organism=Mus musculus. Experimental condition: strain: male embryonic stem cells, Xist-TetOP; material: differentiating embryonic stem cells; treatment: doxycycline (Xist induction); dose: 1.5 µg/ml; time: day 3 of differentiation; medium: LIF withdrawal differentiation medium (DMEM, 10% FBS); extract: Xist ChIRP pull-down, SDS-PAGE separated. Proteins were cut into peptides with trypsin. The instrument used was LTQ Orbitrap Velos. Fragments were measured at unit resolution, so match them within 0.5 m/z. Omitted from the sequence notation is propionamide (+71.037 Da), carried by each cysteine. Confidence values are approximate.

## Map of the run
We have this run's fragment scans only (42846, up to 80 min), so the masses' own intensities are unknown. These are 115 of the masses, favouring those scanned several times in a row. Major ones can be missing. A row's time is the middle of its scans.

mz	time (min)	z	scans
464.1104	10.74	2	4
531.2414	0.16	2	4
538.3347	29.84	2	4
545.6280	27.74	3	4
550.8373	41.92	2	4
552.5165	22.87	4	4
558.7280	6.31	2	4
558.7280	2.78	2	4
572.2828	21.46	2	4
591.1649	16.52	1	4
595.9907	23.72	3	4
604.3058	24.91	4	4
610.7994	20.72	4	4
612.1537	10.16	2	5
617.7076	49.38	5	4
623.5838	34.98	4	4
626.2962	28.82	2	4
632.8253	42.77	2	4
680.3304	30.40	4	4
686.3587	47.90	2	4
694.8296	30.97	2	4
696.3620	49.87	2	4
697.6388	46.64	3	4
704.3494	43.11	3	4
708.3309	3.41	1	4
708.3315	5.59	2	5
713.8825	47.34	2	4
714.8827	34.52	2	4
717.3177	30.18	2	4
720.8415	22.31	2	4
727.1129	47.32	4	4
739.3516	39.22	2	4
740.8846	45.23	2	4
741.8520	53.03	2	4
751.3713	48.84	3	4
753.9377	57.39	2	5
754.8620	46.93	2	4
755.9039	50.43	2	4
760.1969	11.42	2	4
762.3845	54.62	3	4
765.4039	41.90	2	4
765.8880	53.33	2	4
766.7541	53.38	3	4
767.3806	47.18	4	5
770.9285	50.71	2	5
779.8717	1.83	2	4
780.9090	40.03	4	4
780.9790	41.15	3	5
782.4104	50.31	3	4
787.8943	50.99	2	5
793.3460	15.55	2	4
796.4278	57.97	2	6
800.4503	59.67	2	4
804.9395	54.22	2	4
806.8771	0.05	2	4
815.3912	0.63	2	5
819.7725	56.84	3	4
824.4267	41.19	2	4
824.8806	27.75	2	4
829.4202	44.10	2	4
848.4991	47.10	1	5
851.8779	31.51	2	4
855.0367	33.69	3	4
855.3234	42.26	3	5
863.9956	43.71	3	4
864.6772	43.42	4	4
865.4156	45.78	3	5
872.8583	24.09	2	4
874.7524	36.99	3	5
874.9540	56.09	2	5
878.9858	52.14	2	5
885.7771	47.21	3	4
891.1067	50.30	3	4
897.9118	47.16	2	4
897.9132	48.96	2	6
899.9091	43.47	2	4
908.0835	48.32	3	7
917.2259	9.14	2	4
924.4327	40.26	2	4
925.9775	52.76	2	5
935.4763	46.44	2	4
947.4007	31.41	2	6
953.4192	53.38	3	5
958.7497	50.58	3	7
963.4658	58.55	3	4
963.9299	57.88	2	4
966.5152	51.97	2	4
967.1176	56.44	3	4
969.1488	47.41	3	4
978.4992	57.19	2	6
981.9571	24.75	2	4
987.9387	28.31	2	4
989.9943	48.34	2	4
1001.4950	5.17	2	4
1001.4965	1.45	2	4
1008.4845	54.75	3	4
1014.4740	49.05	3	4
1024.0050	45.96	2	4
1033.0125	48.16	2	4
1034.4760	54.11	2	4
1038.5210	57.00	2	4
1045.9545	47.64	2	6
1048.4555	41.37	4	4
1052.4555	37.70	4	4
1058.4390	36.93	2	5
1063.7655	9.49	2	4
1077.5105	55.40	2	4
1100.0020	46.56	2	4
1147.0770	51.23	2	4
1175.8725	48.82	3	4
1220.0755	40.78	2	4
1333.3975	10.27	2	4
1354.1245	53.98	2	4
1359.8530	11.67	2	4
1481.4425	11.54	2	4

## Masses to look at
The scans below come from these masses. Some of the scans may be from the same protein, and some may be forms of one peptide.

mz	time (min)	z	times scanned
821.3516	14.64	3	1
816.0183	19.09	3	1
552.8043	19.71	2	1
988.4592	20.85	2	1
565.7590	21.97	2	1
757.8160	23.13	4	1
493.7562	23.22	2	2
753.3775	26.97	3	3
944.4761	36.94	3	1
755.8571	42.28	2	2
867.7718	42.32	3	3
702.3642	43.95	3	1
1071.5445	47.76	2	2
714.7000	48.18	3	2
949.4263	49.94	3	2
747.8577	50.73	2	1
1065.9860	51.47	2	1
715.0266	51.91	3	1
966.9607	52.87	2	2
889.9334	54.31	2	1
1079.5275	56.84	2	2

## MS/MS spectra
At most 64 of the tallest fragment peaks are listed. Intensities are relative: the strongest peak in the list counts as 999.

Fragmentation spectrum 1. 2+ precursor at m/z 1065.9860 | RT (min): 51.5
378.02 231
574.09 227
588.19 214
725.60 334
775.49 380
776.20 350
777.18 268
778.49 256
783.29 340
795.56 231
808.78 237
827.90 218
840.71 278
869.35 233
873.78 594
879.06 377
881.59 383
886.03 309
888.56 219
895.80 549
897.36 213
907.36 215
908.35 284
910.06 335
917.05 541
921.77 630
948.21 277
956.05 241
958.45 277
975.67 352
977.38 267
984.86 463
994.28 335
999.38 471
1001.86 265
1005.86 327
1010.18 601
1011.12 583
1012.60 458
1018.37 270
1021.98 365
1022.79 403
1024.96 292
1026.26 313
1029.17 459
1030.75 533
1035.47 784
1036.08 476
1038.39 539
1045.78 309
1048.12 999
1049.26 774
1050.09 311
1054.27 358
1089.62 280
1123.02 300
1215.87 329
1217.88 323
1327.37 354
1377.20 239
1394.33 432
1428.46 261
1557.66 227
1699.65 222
Ranking:
1. GFAVLEYETAEM(ox)AEAAQER | 0.90
From: Ribonucleoprotein PTB-binding 1 (Raver1, Q9CW46)
Matched peaks: y5 574.09 | y15++ 879.06 | b13 1428.46 | b14 1557.66 | b16 1699.65

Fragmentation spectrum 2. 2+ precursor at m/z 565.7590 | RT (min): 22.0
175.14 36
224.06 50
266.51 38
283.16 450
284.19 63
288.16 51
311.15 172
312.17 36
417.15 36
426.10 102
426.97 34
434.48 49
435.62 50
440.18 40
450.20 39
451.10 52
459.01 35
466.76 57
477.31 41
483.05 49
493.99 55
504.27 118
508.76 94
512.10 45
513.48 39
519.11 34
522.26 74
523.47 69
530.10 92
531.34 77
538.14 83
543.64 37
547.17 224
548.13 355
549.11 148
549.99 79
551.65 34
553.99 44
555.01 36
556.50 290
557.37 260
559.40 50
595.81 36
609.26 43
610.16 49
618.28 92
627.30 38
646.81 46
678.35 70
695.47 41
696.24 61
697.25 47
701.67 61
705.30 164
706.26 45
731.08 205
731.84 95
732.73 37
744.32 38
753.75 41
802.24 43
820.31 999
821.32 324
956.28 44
Ranking:
1. FYDSNSELR | 0.99
From: CDKN1A interacting zinc finger protein 1 (Ciz1, A2AN61)
Matched peaks: y1 175.14 | a2 283.16 | y2 288.16 | b2 311.15 | y3 417.15 | b3 426.10 | b3 iso1 426.97 | y4 504.27 | precursor-H2O++ 556.50 | b5-H2O 609.26 | b5-NH3 610.16 | y5 618.28 | b5 627.30 | b6-H2O 696.24 | y6 705.30 | y6 iso1 706.26 | y7-H2O 802.24 | y7 820.31 | y7 iso1 821.32 | b8 956.28

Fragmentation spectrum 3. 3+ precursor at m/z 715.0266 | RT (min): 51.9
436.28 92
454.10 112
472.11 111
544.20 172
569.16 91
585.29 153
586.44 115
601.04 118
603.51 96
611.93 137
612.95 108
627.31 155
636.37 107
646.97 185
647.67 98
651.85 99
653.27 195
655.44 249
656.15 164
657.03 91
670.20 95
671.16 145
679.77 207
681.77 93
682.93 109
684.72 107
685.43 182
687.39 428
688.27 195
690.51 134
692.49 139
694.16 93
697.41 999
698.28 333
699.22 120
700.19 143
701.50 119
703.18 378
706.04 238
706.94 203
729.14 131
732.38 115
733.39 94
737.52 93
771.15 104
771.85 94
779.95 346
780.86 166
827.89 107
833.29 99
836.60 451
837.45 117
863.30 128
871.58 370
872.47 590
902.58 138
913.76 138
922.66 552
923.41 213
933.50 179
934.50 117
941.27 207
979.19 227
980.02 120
Ranking:
1. N(deam)ALTALFTSSHQPSPQDTVK | 0.85
From: CDKN1A interacting zinc finger protein 1 (Ciz1, A2AN61)
Matched peaks: b5 472.11 | b6 585.29 | y12++ 656.15 | b13++ 685.43 | y6 687.39 | y6 iso1 688.27 | b14++ 729.14 | b7 732.38 | y14++ 779.95 | y15++ 836.60 | y8 871.58 | y17++ 922.66 | y18++ 979.19

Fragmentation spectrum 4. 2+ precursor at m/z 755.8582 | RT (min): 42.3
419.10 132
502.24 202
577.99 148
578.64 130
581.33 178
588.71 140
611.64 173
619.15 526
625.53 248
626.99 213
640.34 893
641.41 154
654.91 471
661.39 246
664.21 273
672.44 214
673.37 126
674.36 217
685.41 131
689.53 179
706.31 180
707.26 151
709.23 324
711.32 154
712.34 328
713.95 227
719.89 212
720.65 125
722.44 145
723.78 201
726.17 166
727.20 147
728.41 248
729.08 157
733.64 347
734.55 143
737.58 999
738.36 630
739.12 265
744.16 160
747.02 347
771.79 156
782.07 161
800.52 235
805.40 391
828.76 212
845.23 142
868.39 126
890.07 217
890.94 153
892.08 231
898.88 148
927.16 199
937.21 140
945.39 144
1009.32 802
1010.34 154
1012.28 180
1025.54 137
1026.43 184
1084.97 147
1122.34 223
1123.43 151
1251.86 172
Ranking:
1. AGEMLGM(ox)WGAGSSLK | 0.90
From: CDKN1A interacting zinc finger protein 1 (Ciz1, A2AN61)
Matched peaks: b5 502.24 | y7 619.15 | b7 706.31 | precursor-H2O++ 747.02 | y8 805.40 | b8 892.08 | y10 1009.32 | y10 iso1 1010.34 | y11 1122.34 | y11 iso1 1123.43

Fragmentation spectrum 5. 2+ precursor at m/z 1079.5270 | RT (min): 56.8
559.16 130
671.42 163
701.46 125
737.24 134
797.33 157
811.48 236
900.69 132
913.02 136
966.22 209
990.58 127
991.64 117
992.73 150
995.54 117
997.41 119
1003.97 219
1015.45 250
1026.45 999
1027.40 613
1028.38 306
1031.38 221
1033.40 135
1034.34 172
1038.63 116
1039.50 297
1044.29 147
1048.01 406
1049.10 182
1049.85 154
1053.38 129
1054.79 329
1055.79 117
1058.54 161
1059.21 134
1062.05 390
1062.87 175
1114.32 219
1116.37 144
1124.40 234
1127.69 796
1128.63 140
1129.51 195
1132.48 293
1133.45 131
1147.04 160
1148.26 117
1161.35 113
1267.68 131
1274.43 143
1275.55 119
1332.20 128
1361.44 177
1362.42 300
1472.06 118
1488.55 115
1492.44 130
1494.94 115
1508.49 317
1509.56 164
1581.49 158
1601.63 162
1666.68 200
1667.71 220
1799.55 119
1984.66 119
Ranking:
1. TYNISAM(ox)SFTPEELAQALR | 0.90
From: L-threonine 3-dehydrogenase, mitochondrial (Tdh, Q8K3F7)
Matched peaks: y6 671.42 | b7 797.33 | y9 1026.45 | y9 iso1 1027.40 | b9 1031.38 | b10-H2O 1114.32 | y10 1127.69 | y10 iso1 1128.63 | b10 1132.48 | b10 iso1 1133.45 | y11 1274.43 | y11 iso1 1275.55 | y12 1361.44 | y13 1508.49 | y13 iso1 1509.56 | y15 1666.68 | y15 iso1 1667.71 | b16 1799.55

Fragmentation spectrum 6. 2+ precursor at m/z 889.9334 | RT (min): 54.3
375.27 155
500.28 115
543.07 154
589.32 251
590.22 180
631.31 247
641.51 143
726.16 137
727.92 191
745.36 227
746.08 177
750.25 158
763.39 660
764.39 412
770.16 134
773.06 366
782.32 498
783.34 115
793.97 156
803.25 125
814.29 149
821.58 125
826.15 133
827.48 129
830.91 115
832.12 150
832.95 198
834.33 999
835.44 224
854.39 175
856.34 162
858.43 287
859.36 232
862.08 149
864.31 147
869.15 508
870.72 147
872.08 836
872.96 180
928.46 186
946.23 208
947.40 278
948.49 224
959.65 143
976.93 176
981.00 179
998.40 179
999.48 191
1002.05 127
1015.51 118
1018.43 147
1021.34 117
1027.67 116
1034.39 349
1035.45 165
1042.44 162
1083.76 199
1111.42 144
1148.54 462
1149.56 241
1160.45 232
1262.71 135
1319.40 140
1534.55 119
Ranking:
1. SSLDDLNSLACTIEAR | 0.99
From: LINE-1 type transposase domain-containing protein 1 (L1td1, Q587J6)
Matched peaks: y3 375.27 | b5-H2O 500.28 | y5 589.32 | b6 631.31 | b7 745.36 | y6 763.39 | y6 iso1 764.39 | b8-H2O 814.29 | y7 834.33 | y7 iso1 835.44 | b9-NH3 928.46 | y8 947.40 | b10-H2O 998.40 | b10-NH3 999.48 | y9 1034.39 | y9 iso1 1035.45 | y10 1148.54 | y10 iso1 1149.56

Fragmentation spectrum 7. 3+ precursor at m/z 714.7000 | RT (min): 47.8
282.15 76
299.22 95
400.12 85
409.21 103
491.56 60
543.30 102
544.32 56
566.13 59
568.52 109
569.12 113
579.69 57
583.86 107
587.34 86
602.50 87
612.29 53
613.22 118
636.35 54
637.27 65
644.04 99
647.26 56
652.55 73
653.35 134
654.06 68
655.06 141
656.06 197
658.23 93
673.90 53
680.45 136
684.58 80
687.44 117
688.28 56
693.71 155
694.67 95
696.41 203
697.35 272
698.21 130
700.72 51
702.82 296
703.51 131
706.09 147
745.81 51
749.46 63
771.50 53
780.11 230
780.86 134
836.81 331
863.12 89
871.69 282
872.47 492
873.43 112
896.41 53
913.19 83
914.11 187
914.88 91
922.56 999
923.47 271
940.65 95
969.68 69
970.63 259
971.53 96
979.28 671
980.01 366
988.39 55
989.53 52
Compared with scan 3, this peptide measures about 0.98 Da lighter. Shared peaks include that scan's y6, y12++, y14++, y15++, y17++ and y18++.
Ranking:
1. NALTALFTSSHQPSPQDTVK | 0.99
From: CDKN1A interacting zinc finger protein 1 (Ciz1, A2AN61)
Matched peaks: b3-NH3 282.15 | b3 299.22 | b4 400.12 | y10++ 569.12 | y11++ 612.29 | b12++ 636.35 | y18+++ 653.35 | y12++ 656.06 | y6 687.44 | y6 iso1 688.28 | y14++ 780.11 | y15++ 836.81 | y8 or y16++ 871.69 | y17++ 922.56 | y18++ 979.28

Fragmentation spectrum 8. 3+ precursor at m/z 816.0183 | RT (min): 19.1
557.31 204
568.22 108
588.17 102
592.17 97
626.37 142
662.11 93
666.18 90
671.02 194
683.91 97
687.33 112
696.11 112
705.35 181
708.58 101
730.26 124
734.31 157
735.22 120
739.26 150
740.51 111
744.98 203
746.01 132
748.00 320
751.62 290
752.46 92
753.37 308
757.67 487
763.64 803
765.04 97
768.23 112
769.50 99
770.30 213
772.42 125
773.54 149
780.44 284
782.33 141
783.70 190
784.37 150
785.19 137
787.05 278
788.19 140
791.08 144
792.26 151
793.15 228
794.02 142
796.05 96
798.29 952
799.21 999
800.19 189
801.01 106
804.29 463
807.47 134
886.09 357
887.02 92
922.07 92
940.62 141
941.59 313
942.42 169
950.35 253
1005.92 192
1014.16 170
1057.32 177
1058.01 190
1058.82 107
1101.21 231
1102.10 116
Ranking:
1. ASSSSQQEFQDHMSEAQHQQR | 0.99
From: CDKN1A interacting zinc finger protein 1 (Ciz1, A2AN61)
Matched peaks: y4 568.22 | y10++ 626.37 | y11++ 683.91 | y12++ 748.00 | y19+++ 763.64 | y14++ 886.09 | y16++ 1014.16 | y18++ 1101.21

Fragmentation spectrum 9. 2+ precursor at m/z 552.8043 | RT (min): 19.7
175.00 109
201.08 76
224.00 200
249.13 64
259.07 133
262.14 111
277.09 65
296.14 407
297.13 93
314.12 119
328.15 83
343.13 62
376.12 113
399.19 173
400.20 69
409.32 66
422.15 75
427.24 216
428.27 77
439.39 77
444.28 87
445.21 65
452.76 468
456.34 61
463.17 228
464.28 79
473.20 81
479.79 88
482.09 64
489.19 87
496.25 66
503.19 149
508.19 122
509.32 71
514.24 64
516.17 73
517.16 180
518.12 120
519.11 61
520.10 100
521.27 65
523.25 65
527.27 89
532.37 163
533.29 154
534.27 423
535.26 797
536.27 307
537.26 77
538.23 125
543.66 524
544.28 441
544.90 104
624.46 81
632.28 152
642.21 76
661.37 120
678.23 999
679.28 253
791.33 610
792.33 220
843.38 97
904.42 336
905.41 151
Ranking:
1. VTILQSSNSR | 0.99
From: CDKN1A interacting zinc finger protein 1 (Ciz1, A2AN61)
Matched peaks: y1 175.00 | b2 201.08 | y2 262.14 | b3-H2O 296.14 | b3 314.12 | y3 376.12 | a4 399.19 | b4-H2O 409.32 | b4 427.24 | b4 iso1 428.27 | y8++ 452.76 | y4 463.17 | y4 iso1 464.28 | y9++ 503.19 | a5 527.27 | b5-NH3 538.23 | precursor-H2O++ 543.66 | b6 642.21 | y6 678.23 | y6 iso1 679.28 | y7 791.33 | y7 iso1 792.33 | b8 843.38 | y8 904.42 | y8 iso1 905.41

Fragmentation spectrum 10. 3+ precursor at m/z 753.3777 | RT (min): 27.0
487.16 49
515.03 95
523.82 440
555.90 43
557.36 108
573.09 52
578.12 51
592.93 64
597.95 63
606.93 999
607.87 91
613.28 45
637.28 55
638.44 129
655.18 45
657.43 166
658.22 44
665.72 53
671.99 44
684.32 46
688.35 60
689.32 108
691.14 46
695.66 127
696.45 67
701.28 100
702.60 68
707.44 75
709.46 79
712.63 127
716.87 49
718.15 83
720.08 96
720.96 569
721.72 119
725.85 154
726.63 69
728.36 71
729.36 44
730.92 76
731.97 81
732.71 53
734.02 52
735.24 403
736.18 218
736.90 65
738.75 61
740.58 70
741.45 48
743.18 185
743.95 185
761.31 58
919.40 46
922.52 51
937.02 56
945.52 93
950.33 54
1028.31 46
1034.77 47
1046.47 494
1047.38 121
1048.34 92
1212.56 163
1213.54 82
Ranking:
1. RPAEPPLPSPAVPGGGSGSNN(deam)GNK | 0.60
2. RPAEPPLPSPAVPGGGSGSN(deam)NGNK | 0.10
3. RPAEPPLPSPAVPGGGSGSNNGN(deam)K | 0.10
From: Ribonucleoprotein PTB-binding 1 (Raver1, Q9CW46), if the peptide is right
Matched peaks (best match): y12++ 523.82 | b11++ 557.36 | b12++ 606.93 | y15++ 657.43 | y16++ 701.28 | b15++ 712.63 | b16-H2O++ 731.97 | b9 945.52 | y12 1046.47 | y12 iso1 1047.38 | b12 1212.56 | b12 iso1 1213.54

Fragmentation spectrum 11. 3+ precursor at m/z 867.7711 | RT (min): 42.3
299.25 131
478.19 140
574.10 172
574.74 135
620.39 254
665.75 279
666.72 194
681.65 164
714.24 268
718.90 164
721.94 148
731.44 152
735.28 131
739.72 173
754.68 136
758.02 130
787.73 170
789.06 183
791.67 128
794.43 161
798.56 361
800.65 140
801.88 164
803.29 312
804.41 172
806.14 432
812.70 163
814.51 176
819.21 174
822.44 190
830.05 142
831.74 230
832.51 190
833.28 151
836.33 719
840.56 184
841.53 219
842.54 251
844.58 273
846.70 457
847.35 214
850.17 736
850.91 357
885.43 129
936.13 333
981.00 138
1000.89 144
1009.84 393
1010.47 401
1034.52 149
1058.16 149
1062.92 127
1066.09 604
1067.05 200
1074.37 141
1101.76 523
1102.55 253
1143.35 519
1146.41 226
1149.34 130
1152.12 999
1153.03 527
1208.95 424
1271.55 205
Against scan 7, the neutral mass is about 459.21 Da heavier. Moved by the same mass, divided by the ion's charge: scan 7's y6 to 1146.41 (y10 here), y10++ to 798.56 (y14++ here), y12++ to 885.43 (y16++ here), y14++ to 1009.84 (y18++ here), y15++ to 1066.09 (y19++ here).
Ranking:
1. NALTALFTSSHQPSPQDTVKM(ox)PSK | 0.99
From: CDKN1A interacting zinc finger protein 1 (Ciz1, A2AN61)
Matched peaks: y4 478.19 | y12++ 665.75 | b7-NH3 714.24 | y14++ 798.56 | y7 806.14 | b23+++ 819.21 | b16-H2O++ 831.74 | y16++ 885.43 | y17++ 936.13 | y18++ 1009.84 | y19++ 1066.09 | y20++ 1101.76 | b11 1143.35 | y10 1146.41 | y21++ 1152.12 | y22++ 1208.95 | b12 1271.55

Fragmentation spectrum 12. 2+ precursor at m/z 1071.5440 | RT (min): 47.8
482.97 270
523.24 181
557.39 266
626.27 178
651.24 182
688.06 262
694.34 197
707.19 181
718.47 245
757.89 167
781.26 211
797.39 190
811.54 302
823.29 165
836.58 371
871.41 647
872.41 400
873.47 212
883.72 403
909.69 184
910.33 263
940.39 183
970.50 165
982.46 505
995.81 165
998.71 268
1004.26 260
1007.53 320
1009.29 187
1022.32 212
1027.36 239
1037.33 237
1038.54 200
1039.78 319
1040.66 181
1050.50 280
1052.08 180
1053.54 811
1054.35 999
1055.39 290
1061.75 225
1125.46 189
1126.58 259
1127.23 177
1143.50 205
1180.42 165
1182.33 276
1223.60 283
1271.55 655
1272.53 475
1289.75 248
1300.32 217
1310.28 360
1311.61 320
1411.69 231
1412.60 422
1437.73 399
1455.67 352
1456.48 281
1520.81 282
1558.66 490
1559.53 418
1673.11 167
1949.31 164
Compared with scan 11, the neutral mass is about 459.22 Da lighter. Shared peaks include that scan's b11 and b12. Moved by the same mass, divided by the ion's charge: that scan's y19++ to 836.58 (y15++ here).
Ranking:
1. NALTALFTSSHQPSPQDTVK | 0.99
From: CDKN1A interacting zinc finger protein 1 (Ciz1, A2AN61)
Matched peaks: y15++ 836.58 | y8 871.41 | y8 iso1 872.41 | y9-NH3 982.46 | b11-H2O 1125.46 | b11-NH3 1126.58 | b11 1143.50 | y11 1223.60 | b12 1271.55 | b12 iso1 1272.53 | y13 1411.69 | b14-H2O 1437.73 | b14 1455.67 | b14 iso1 1456.48 | y14 1558.66 | y14 iso1 1559.53

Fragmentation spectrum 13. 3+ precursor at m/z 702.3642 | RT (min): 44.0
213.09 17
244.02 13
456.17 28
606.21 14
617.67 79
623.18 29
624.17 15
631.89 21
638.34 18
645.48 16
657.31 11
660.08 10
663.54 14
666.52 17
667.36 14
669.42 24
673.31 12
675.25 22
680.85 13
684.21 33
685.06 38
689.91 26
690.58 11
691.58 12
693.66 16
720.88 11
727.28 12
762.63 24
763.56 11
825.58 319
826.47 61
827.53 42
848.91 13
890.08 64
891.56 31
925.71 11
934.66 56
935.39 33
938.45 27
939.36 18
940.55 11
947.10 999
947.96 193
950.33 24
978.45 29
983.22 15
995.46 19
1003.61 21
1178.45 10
Ranking:
1. VINEPTAAALAYGLDKSEDK | 0.90
From: Stress-70 protein, mitochondrial (Hspa9, P38647)
Matched peaks: b4 456.17 | y18+++ 631.89 | y19+++ 669.42 | y16++ 825.58 | y17++ 890.08 | y8 891.56 | y18++ 947.10 | y19++ 1003.61

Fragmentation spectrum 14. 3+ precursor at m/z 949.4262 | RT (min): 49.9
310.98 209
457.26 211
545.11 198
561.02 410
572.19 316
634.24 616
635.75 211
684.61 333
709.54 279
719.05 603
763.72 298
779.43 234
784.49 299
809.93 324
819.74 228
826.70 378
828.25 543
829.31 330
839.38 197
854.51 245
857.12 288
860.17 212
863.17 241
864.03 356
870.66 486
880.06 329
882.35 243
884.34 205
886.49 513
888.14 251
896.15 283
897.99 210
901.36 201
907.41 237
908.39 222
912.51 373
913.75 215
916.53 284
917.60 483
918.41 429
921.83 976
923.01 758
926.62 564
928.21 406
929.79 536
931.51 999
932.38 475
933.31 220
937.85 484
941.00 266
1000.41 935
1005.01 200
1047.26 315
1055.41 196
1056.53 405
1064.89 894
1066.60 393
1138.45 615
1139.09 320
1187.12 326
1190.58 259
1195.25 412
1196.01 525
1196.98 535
Ranking:
1. (ac)-ADDLDFETGDAGASATFPM(ox)QCSALRK | 0.90
From: Eukaryotic translation initiation factor 5A-1 (Eif5a, P63242)
Matched peaks: b4 457.26 | b5 572.19 | y13++ 763.72 | y15++ 828.25 | b18++ 912.51 | y19++ 1000.41 | y20++ 1064.89 | y21++ 1138.45 | y22++ 1196.01

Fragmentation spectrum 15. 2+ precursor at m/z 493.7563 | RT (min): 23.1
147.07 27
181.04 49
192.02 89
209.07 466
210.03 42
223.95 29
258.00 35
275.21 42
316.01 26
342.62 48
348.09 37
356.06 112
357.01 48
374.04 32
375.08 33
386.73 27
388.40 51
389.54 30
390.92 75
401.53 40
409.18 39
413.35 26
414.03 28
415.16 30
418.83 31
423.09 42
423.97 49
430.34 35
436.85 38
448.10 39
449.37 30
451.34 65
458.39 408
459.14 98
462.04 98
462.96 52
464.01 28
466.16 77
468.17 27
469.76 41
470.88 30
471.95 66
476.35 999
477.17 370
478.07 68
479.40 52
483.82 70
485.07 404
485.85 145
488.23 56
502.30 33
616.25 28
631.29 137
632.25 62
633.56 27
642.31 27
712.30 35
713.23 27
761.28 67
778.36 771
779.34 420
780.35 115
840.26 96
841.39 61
Ranking:
1. AHFENLQK | 0.99
From: CDKN1A interacting zinc finger protein 1 (Ciz1, A2AN61)
Matched peaks: y1 147.07 | a2 181.04 | b2-NH3 192.02 | b2 209.07 | y2 275.21 | b3 356.06 | y7++ 458.39 | y4 502.30 | y5 631.29 | y5 iso1 632.25 | b6 712.30 | y6-NH3 761.28 | y6 778.36 | y6 iso1 779.34 | b7 840.26 | b7 iso1 841.39

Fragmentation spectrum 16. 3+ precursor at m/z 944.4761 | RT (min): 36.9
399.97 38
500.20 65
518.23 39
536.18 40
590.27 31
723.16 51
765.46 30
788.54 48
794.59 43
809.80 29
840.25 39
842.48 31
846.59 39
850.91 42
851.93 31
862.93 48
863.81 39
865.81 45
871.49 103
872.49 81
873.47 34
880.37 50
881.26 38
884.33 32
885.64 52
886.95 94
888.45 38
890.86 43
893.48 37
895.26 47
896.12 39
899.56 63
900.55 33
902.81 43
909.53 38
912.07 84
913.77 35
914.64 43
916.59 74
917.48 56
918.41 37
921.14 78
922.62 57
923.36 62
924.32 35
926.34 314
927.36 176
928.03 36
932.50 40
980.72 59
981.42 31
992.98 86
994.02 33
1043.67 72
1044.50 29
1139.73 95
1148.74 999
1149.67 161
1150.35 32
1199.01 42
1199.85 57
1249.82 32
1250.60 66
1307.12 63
Ranking:
1. AFN(deam)TTPLTSGPRPGDSTSATPAIASTPSK | 0.75
2. AFNTTPLTSGPRPGDSTSATPAIASTPSK selected as M+1 | 0.10
From: CDKN1A interacting zinc finger protein 1 (Ciz1, A2AN61)
Matched peaks (best match): b5-H2O 518.23 | b5 536.18 | y6 590.27 | y17++ 794.59 | y9 871.49 | y19-H2O++ 912.07 | y21++ 992.98 | y24-H2O++ 1139.73 | y24++ 1148.74 | y26++ 1249.82 | y27++ 1307.12

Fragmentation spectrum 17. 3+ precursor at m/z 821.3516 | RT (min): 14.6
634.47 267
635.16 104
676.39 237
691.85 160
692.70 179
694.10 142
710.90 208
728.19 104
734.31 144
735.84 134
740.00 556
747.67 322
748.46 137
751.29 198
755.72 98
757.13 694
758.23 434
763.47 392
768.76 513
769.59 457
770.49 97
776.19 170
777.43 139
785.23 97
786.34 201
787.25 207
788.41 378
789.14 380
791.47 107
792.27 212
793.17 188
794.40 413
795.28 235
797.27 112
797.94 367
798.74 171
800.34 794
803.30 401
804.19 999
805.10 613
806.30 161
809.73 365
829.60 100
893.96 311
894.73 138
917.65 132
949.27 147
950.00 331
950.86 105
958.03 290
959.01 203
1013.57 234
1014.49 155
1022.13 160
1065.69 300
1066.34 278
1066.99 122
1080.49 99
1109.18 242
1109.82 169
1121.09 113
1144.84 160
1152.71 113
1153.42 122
Against scan 8, this peptide measures about 16.00 Da heavier. Moved by the same mass, divided by the ion's charge: that scan's y10++ to 634.47, y11++ to 691.85, y14++ to 893.96, y16++ to 1022.13, y18++ to 1109.18.
Ranking:
1. ASSSSQQEFQDHM(ox)SEAQHQQR | 0.99
From: CDKN1A interacting zinc finger protein 1 (Ciz1, A2AN61)
Matched peaks: y10++ 634.47 | b7 676.39 | y11++ 691.85 | y18+++ or b13++ 740.00 | b20+++ 763.47 | y19+++ 768.76 | y20+++ 797.94 | y13++ 829.60 | y14++ 893.96 | y15++ 958.03 | y16++ 1022.13 | y17++ 1065.69 | b10 or b19++ 1080.49 | y18++ 1109.18 | y19++ 1152.71

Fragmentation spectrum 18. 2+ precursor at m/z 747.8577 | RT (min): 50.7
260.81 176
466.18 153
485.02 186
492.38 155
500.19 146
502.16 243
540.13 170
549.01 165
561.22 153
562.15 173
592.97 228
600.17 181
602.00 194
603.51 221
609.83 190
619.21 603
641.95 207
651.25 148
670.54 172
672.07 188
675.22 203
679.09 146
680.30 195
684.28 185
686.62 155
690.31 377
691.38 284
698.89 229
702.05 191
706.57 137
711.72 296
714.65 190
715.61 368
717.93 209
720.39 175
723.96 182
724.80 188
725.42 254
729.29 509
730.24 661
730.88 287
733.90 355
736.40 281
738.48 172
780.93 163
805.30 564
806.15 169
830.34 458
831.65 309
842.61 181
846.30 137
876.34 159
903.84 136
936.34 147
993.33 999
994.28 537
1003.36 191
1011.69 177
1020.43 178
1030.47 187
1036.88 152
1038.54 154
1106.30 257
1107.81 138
Against scan 4, the neutral mass is about 16.00 Da lighter. Shared peaks include scan 4's b5, y7 and y8. Shifted by that mass: that scan's b7 to 690.31, b8 to 876.34, y10 to 993.33.
Ranking:
1. AGEMLGMWGAGSSLK | 0.99
From: CDKN1A interacting zinc finger protein 1 (Ciz1, A2AN61)
Matched peaks: b5 502.16 | y6 562.15 | y7 619.21 | b7 690.31 | y8 805.30 | y8 iso1 806.15 | b8 876.34 | y9 936.34 | y10 993.33 | y10 iso1 994.28

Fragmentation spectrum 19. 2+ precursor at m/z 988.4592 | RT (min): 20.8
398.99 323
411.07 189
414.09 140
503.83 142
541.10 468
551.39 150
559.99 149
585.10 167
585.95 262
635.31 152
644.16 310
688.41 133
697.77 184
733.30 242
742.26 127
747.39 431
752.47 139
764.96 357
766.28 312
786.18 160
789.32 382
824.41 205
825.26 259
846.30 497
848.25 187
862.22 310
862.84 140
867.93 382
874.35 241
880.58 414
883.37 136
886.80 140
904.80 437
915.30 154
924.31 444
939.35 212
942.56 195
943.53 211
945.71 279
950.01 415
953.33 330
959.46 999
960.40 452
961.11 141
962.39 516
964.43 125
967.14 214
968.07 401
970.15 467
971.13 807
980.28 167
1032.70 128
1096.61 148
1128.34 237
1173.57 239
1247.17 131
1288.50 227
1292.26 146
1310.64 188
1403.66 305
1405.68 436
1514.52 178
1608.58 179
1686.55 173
Ranking:
1. SENLEDDTLPEGKQESGK | 0.99
From: Zinc finger protein 638 (Znf638, Q61464)
Matched peaks: b6 688.41 | y7 733.30 | b7-NH3 786.18 | y8 862.22 | y16++ 880.58 | y9 959.46 | y9 iso1 960.40 | precursor-NH3++ 980.28 | b10-H2O 1096.61 | y11 1173.57 | y12 1288.50 | y13 1403.66

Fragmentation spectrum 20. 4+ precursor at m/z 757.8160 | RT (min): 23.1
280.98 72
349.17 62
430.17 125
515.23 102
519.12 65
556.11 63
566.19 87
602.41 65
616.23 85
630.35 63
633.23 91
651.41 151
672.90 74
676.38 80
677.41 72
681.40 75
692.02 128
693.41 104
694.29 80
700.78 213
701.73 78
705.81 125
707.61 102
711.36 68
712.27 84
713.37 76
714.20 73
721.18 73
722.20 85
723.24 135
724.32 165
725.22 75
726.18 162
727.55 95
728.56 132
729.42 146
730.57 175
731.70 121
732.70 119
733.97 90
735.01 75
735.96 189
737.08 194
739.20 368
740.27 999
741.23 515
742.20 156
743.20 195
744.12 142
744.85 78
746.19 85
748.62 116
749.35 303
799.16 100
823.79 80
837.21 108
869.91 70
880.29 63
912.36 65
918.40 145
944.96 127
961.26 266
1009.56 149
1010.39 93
Ranking:
1. WTHDKYQGDGIVEDDEETM(ox)ENNEEK selected as M+1 | 0.99
From: Bcl-2-associated transcription factor 1 (Bclaf1, Q8K019)
Matched peaks: y4 519.12 | b9++ 566.19 | y5-NH3 616.23 | y5 633.23 | b11++ or b5-NH3 651.41 | b12++ 700.78 | y12++ 749.35 | b21+++ 837.21 | b15++ 880.29 | b16++ 944.96 | b24+++ 961.26 | b17++ 1009.56

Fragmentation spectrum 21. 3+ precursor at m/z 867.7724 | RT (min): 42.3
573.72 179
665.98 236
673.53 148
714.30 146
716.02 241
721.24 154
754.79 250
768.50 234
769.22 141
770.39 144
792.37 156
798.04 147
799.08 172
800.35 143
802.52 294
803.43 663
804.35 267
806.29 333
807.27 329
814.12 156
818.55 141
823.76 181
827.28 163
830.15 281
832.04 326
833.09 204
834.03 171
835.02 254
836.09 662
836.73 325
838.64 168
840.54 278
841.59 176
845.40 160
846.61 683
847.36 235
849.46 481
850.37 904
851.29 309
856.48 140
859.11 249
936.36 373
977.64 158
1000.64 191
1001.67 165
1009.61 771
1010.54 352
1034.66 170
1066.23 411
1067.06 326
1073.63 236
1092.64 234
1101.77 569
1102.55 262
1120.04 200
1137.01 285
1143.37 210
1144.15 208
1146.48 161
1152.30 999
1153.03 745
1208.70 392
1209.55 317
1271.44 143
Same precursor as scan 11 and at about the same time. Recurring here: that scan's y10, y12++, y17++, y18++, y19++, y20++, y21++ and y22++.
Ranking:
1. NALTALFTSSHQPSPQDTVKM(ox)PSK | 0.99
From: CDKN1A interacting zinc finger protein 1 (Ciz1, A2AN61)
Matched peaks: y12++ 665.98 | y18+++ 673.53 | y7 or y22+++ 806.29 | y17++ 936.36 | y18++ 1009.61 | y19++ 1066.23 | y20++ 1101.77 | y10 1146.48 | y21++ 1152.30 | y22++ 1208.70

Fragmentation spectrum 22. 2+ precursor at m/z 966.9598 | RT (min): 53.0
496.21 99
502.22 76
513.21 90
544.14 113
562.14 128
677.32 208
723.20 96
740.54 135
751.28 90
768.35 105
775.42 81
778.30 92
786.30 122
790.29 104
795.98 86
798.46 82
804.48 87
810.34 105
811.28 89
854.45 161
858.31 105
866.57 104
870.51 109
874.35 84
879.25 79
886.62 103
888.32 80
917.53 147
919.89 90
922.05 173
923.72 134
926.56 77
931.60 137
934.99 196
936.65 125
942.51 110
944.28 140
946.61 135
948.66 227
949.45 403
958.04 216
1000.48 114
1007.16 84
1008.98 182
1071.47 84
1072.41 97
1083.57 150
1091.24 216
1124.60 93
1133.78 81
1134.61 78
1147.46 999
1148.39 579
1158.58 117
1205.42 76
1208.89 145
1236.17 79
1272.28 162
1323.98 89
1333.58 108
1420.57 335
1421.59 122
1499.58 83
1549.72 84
Ranking:
1. QAIAESWPM(ox)ILDDSNAR | 0.99
From: L-threonine 3-dehydrogenase, mitochondrial (Tdh, Q8K3F7)
Matched peaks: b5-NH3 496.21 | b5 513.21 | y5-H2O 544.14 | y5 562.14 | y6 677.32 | b7-H2O 768.35 | y13++ 775.42 | b7 786.30 | y7 790.29 | precursor-H2O++ 958.04 | y10 1147.46 | y10 iso1 1148.39 | y11 1333.58 | y12 1420.57 | y12 iso1 1421.59 | y13 1549.72

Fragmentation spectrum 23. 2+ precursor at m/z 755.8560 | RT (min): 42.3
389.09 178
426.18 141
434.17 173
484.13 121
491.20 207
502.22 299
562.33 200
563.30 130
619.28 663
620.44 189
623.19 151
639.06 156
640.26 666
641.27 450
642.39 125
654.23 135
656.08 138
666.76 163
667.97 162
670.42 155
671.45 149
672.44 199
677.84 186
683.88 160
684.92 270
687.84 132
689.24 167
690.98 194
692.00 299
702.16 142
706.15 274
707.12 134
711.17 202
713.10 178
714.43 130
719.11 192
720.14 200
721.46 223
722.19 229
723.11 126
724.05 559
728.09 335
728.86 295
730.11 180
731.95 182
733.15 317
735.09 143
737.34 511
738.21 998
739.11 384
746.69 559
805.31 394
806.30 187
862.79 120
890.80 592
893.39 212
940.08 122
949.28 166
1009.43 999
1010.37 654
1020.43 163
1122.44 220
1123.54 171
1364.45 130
Same precursor as scan 4 and at about the same time. Shared peaks include that scan's b5, b7, y7, y8, y10 and y11.
Ranking:
1. AGEMLGM(ox)WGAGSSLK | 0.99
From: CDKN1A interacting zinc finger protein 1 (Ciz1, A2AN61)
Matched peaks: b4 389.09 | y4 434.17 | b5-H2O 484.13 | y5 491.20 | b5 502.22 | y6 562.33 | y7 619.28 | y7 iso1 620.44 | y13++ 692.00 | b7 706.15 | b7 iso1 707.12 | precursor-H2O++ 746.69 | y8 805.31 | y8 iso1 806.30 | b9 949.28 | y10 1009.43 | y10 iso1 1010.37 | b10 1020.43 | y11 1122.44 | y11 iso1 1123.54 | b14 1364.45

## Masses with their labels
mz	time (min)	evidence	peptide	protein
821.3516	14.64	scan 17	ASSSSQQEFQDHM(ox)SEAQHQQR	Ciz1
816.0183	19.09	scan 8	ASSSSQQEFQDHMSEAQHQQR	Ciz1
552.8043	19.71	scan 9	VTILQSSNSR	Ciz1
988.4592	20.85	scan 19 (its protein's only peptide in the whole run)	SENLEDDTLPEGKQESGK	Znf638 (rests on one peptide)
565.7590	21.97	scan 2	FYDSNSELR	Ciz1
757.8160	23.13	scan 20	WTHDKYQGDGIVEDDEETM(ox)ENNEEK selected as M+1	Bclaf1
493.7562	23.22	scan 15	AHFENLQK	Ciz1
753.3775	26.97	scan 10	RPAEPPLPSPAVPGGGSGSNN(deam)GNK (uncertain)	Raver1, if the peptide is right
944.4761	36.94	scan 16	AFN(deam)TTPLTSGPRPGDSTSATPAIASTPSK (uncertain)	Ciz1
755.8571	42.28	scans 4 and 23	AGEMLGM(ox)WGAGSSLK	Ciz1
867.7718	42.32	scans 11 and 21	NALTALFTSSHQPSPQDTVKM(ox)PSK	Ciz1
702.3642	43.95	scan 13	VINEPTAAALAYGLDKSEDK	Hspa9
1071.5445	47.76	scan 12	NALTALFTSSHQPSPQDTVK	Ciz1
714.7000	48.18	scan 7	NALTALFTSSHQPSPQDTVK	Ciz1
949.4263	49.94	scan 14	(ac)-ADDLDFETGDAGASATFPM(ox)QCSALRK	Eif5a
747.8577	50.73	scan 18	AGEMLGMWGAGSSLK	Ciz1
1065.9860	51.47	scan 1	GFAVLEYETAEM(ox)AEAAQER	Raver1
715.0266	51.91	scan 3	N(deam)ALTALFTSSHQPSPQDTVK	Ciz1
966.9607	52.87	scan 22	QAIAESWPM(ox)ILDDSNAR	Tdh
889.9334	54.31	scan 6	SSLDDLNSLACTIEAR	L1td1
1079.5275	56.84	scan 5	TYNISAM(ox)SFTPEELAQALR	Tdh

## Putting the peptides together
- Scans 2, 3, 4, 7, 8, 9, 11, 12, 15, 16, 17, 18, 21 and 23: 8 peptides of CDKN1A interacting zinc finger protein 1 (Ciz1, A2AN61). These scans cover residues 455-508, 520-540, 731-739, 747-754 and 778-801 of its 821 residues.
- Scans 5 and 22: 2 peptides of L-threonine 3-dehydrogenase, mitochondrial (Tdh, Q8K3F7). These scans cover residues 290-308 and 325-341 of its 373 residues.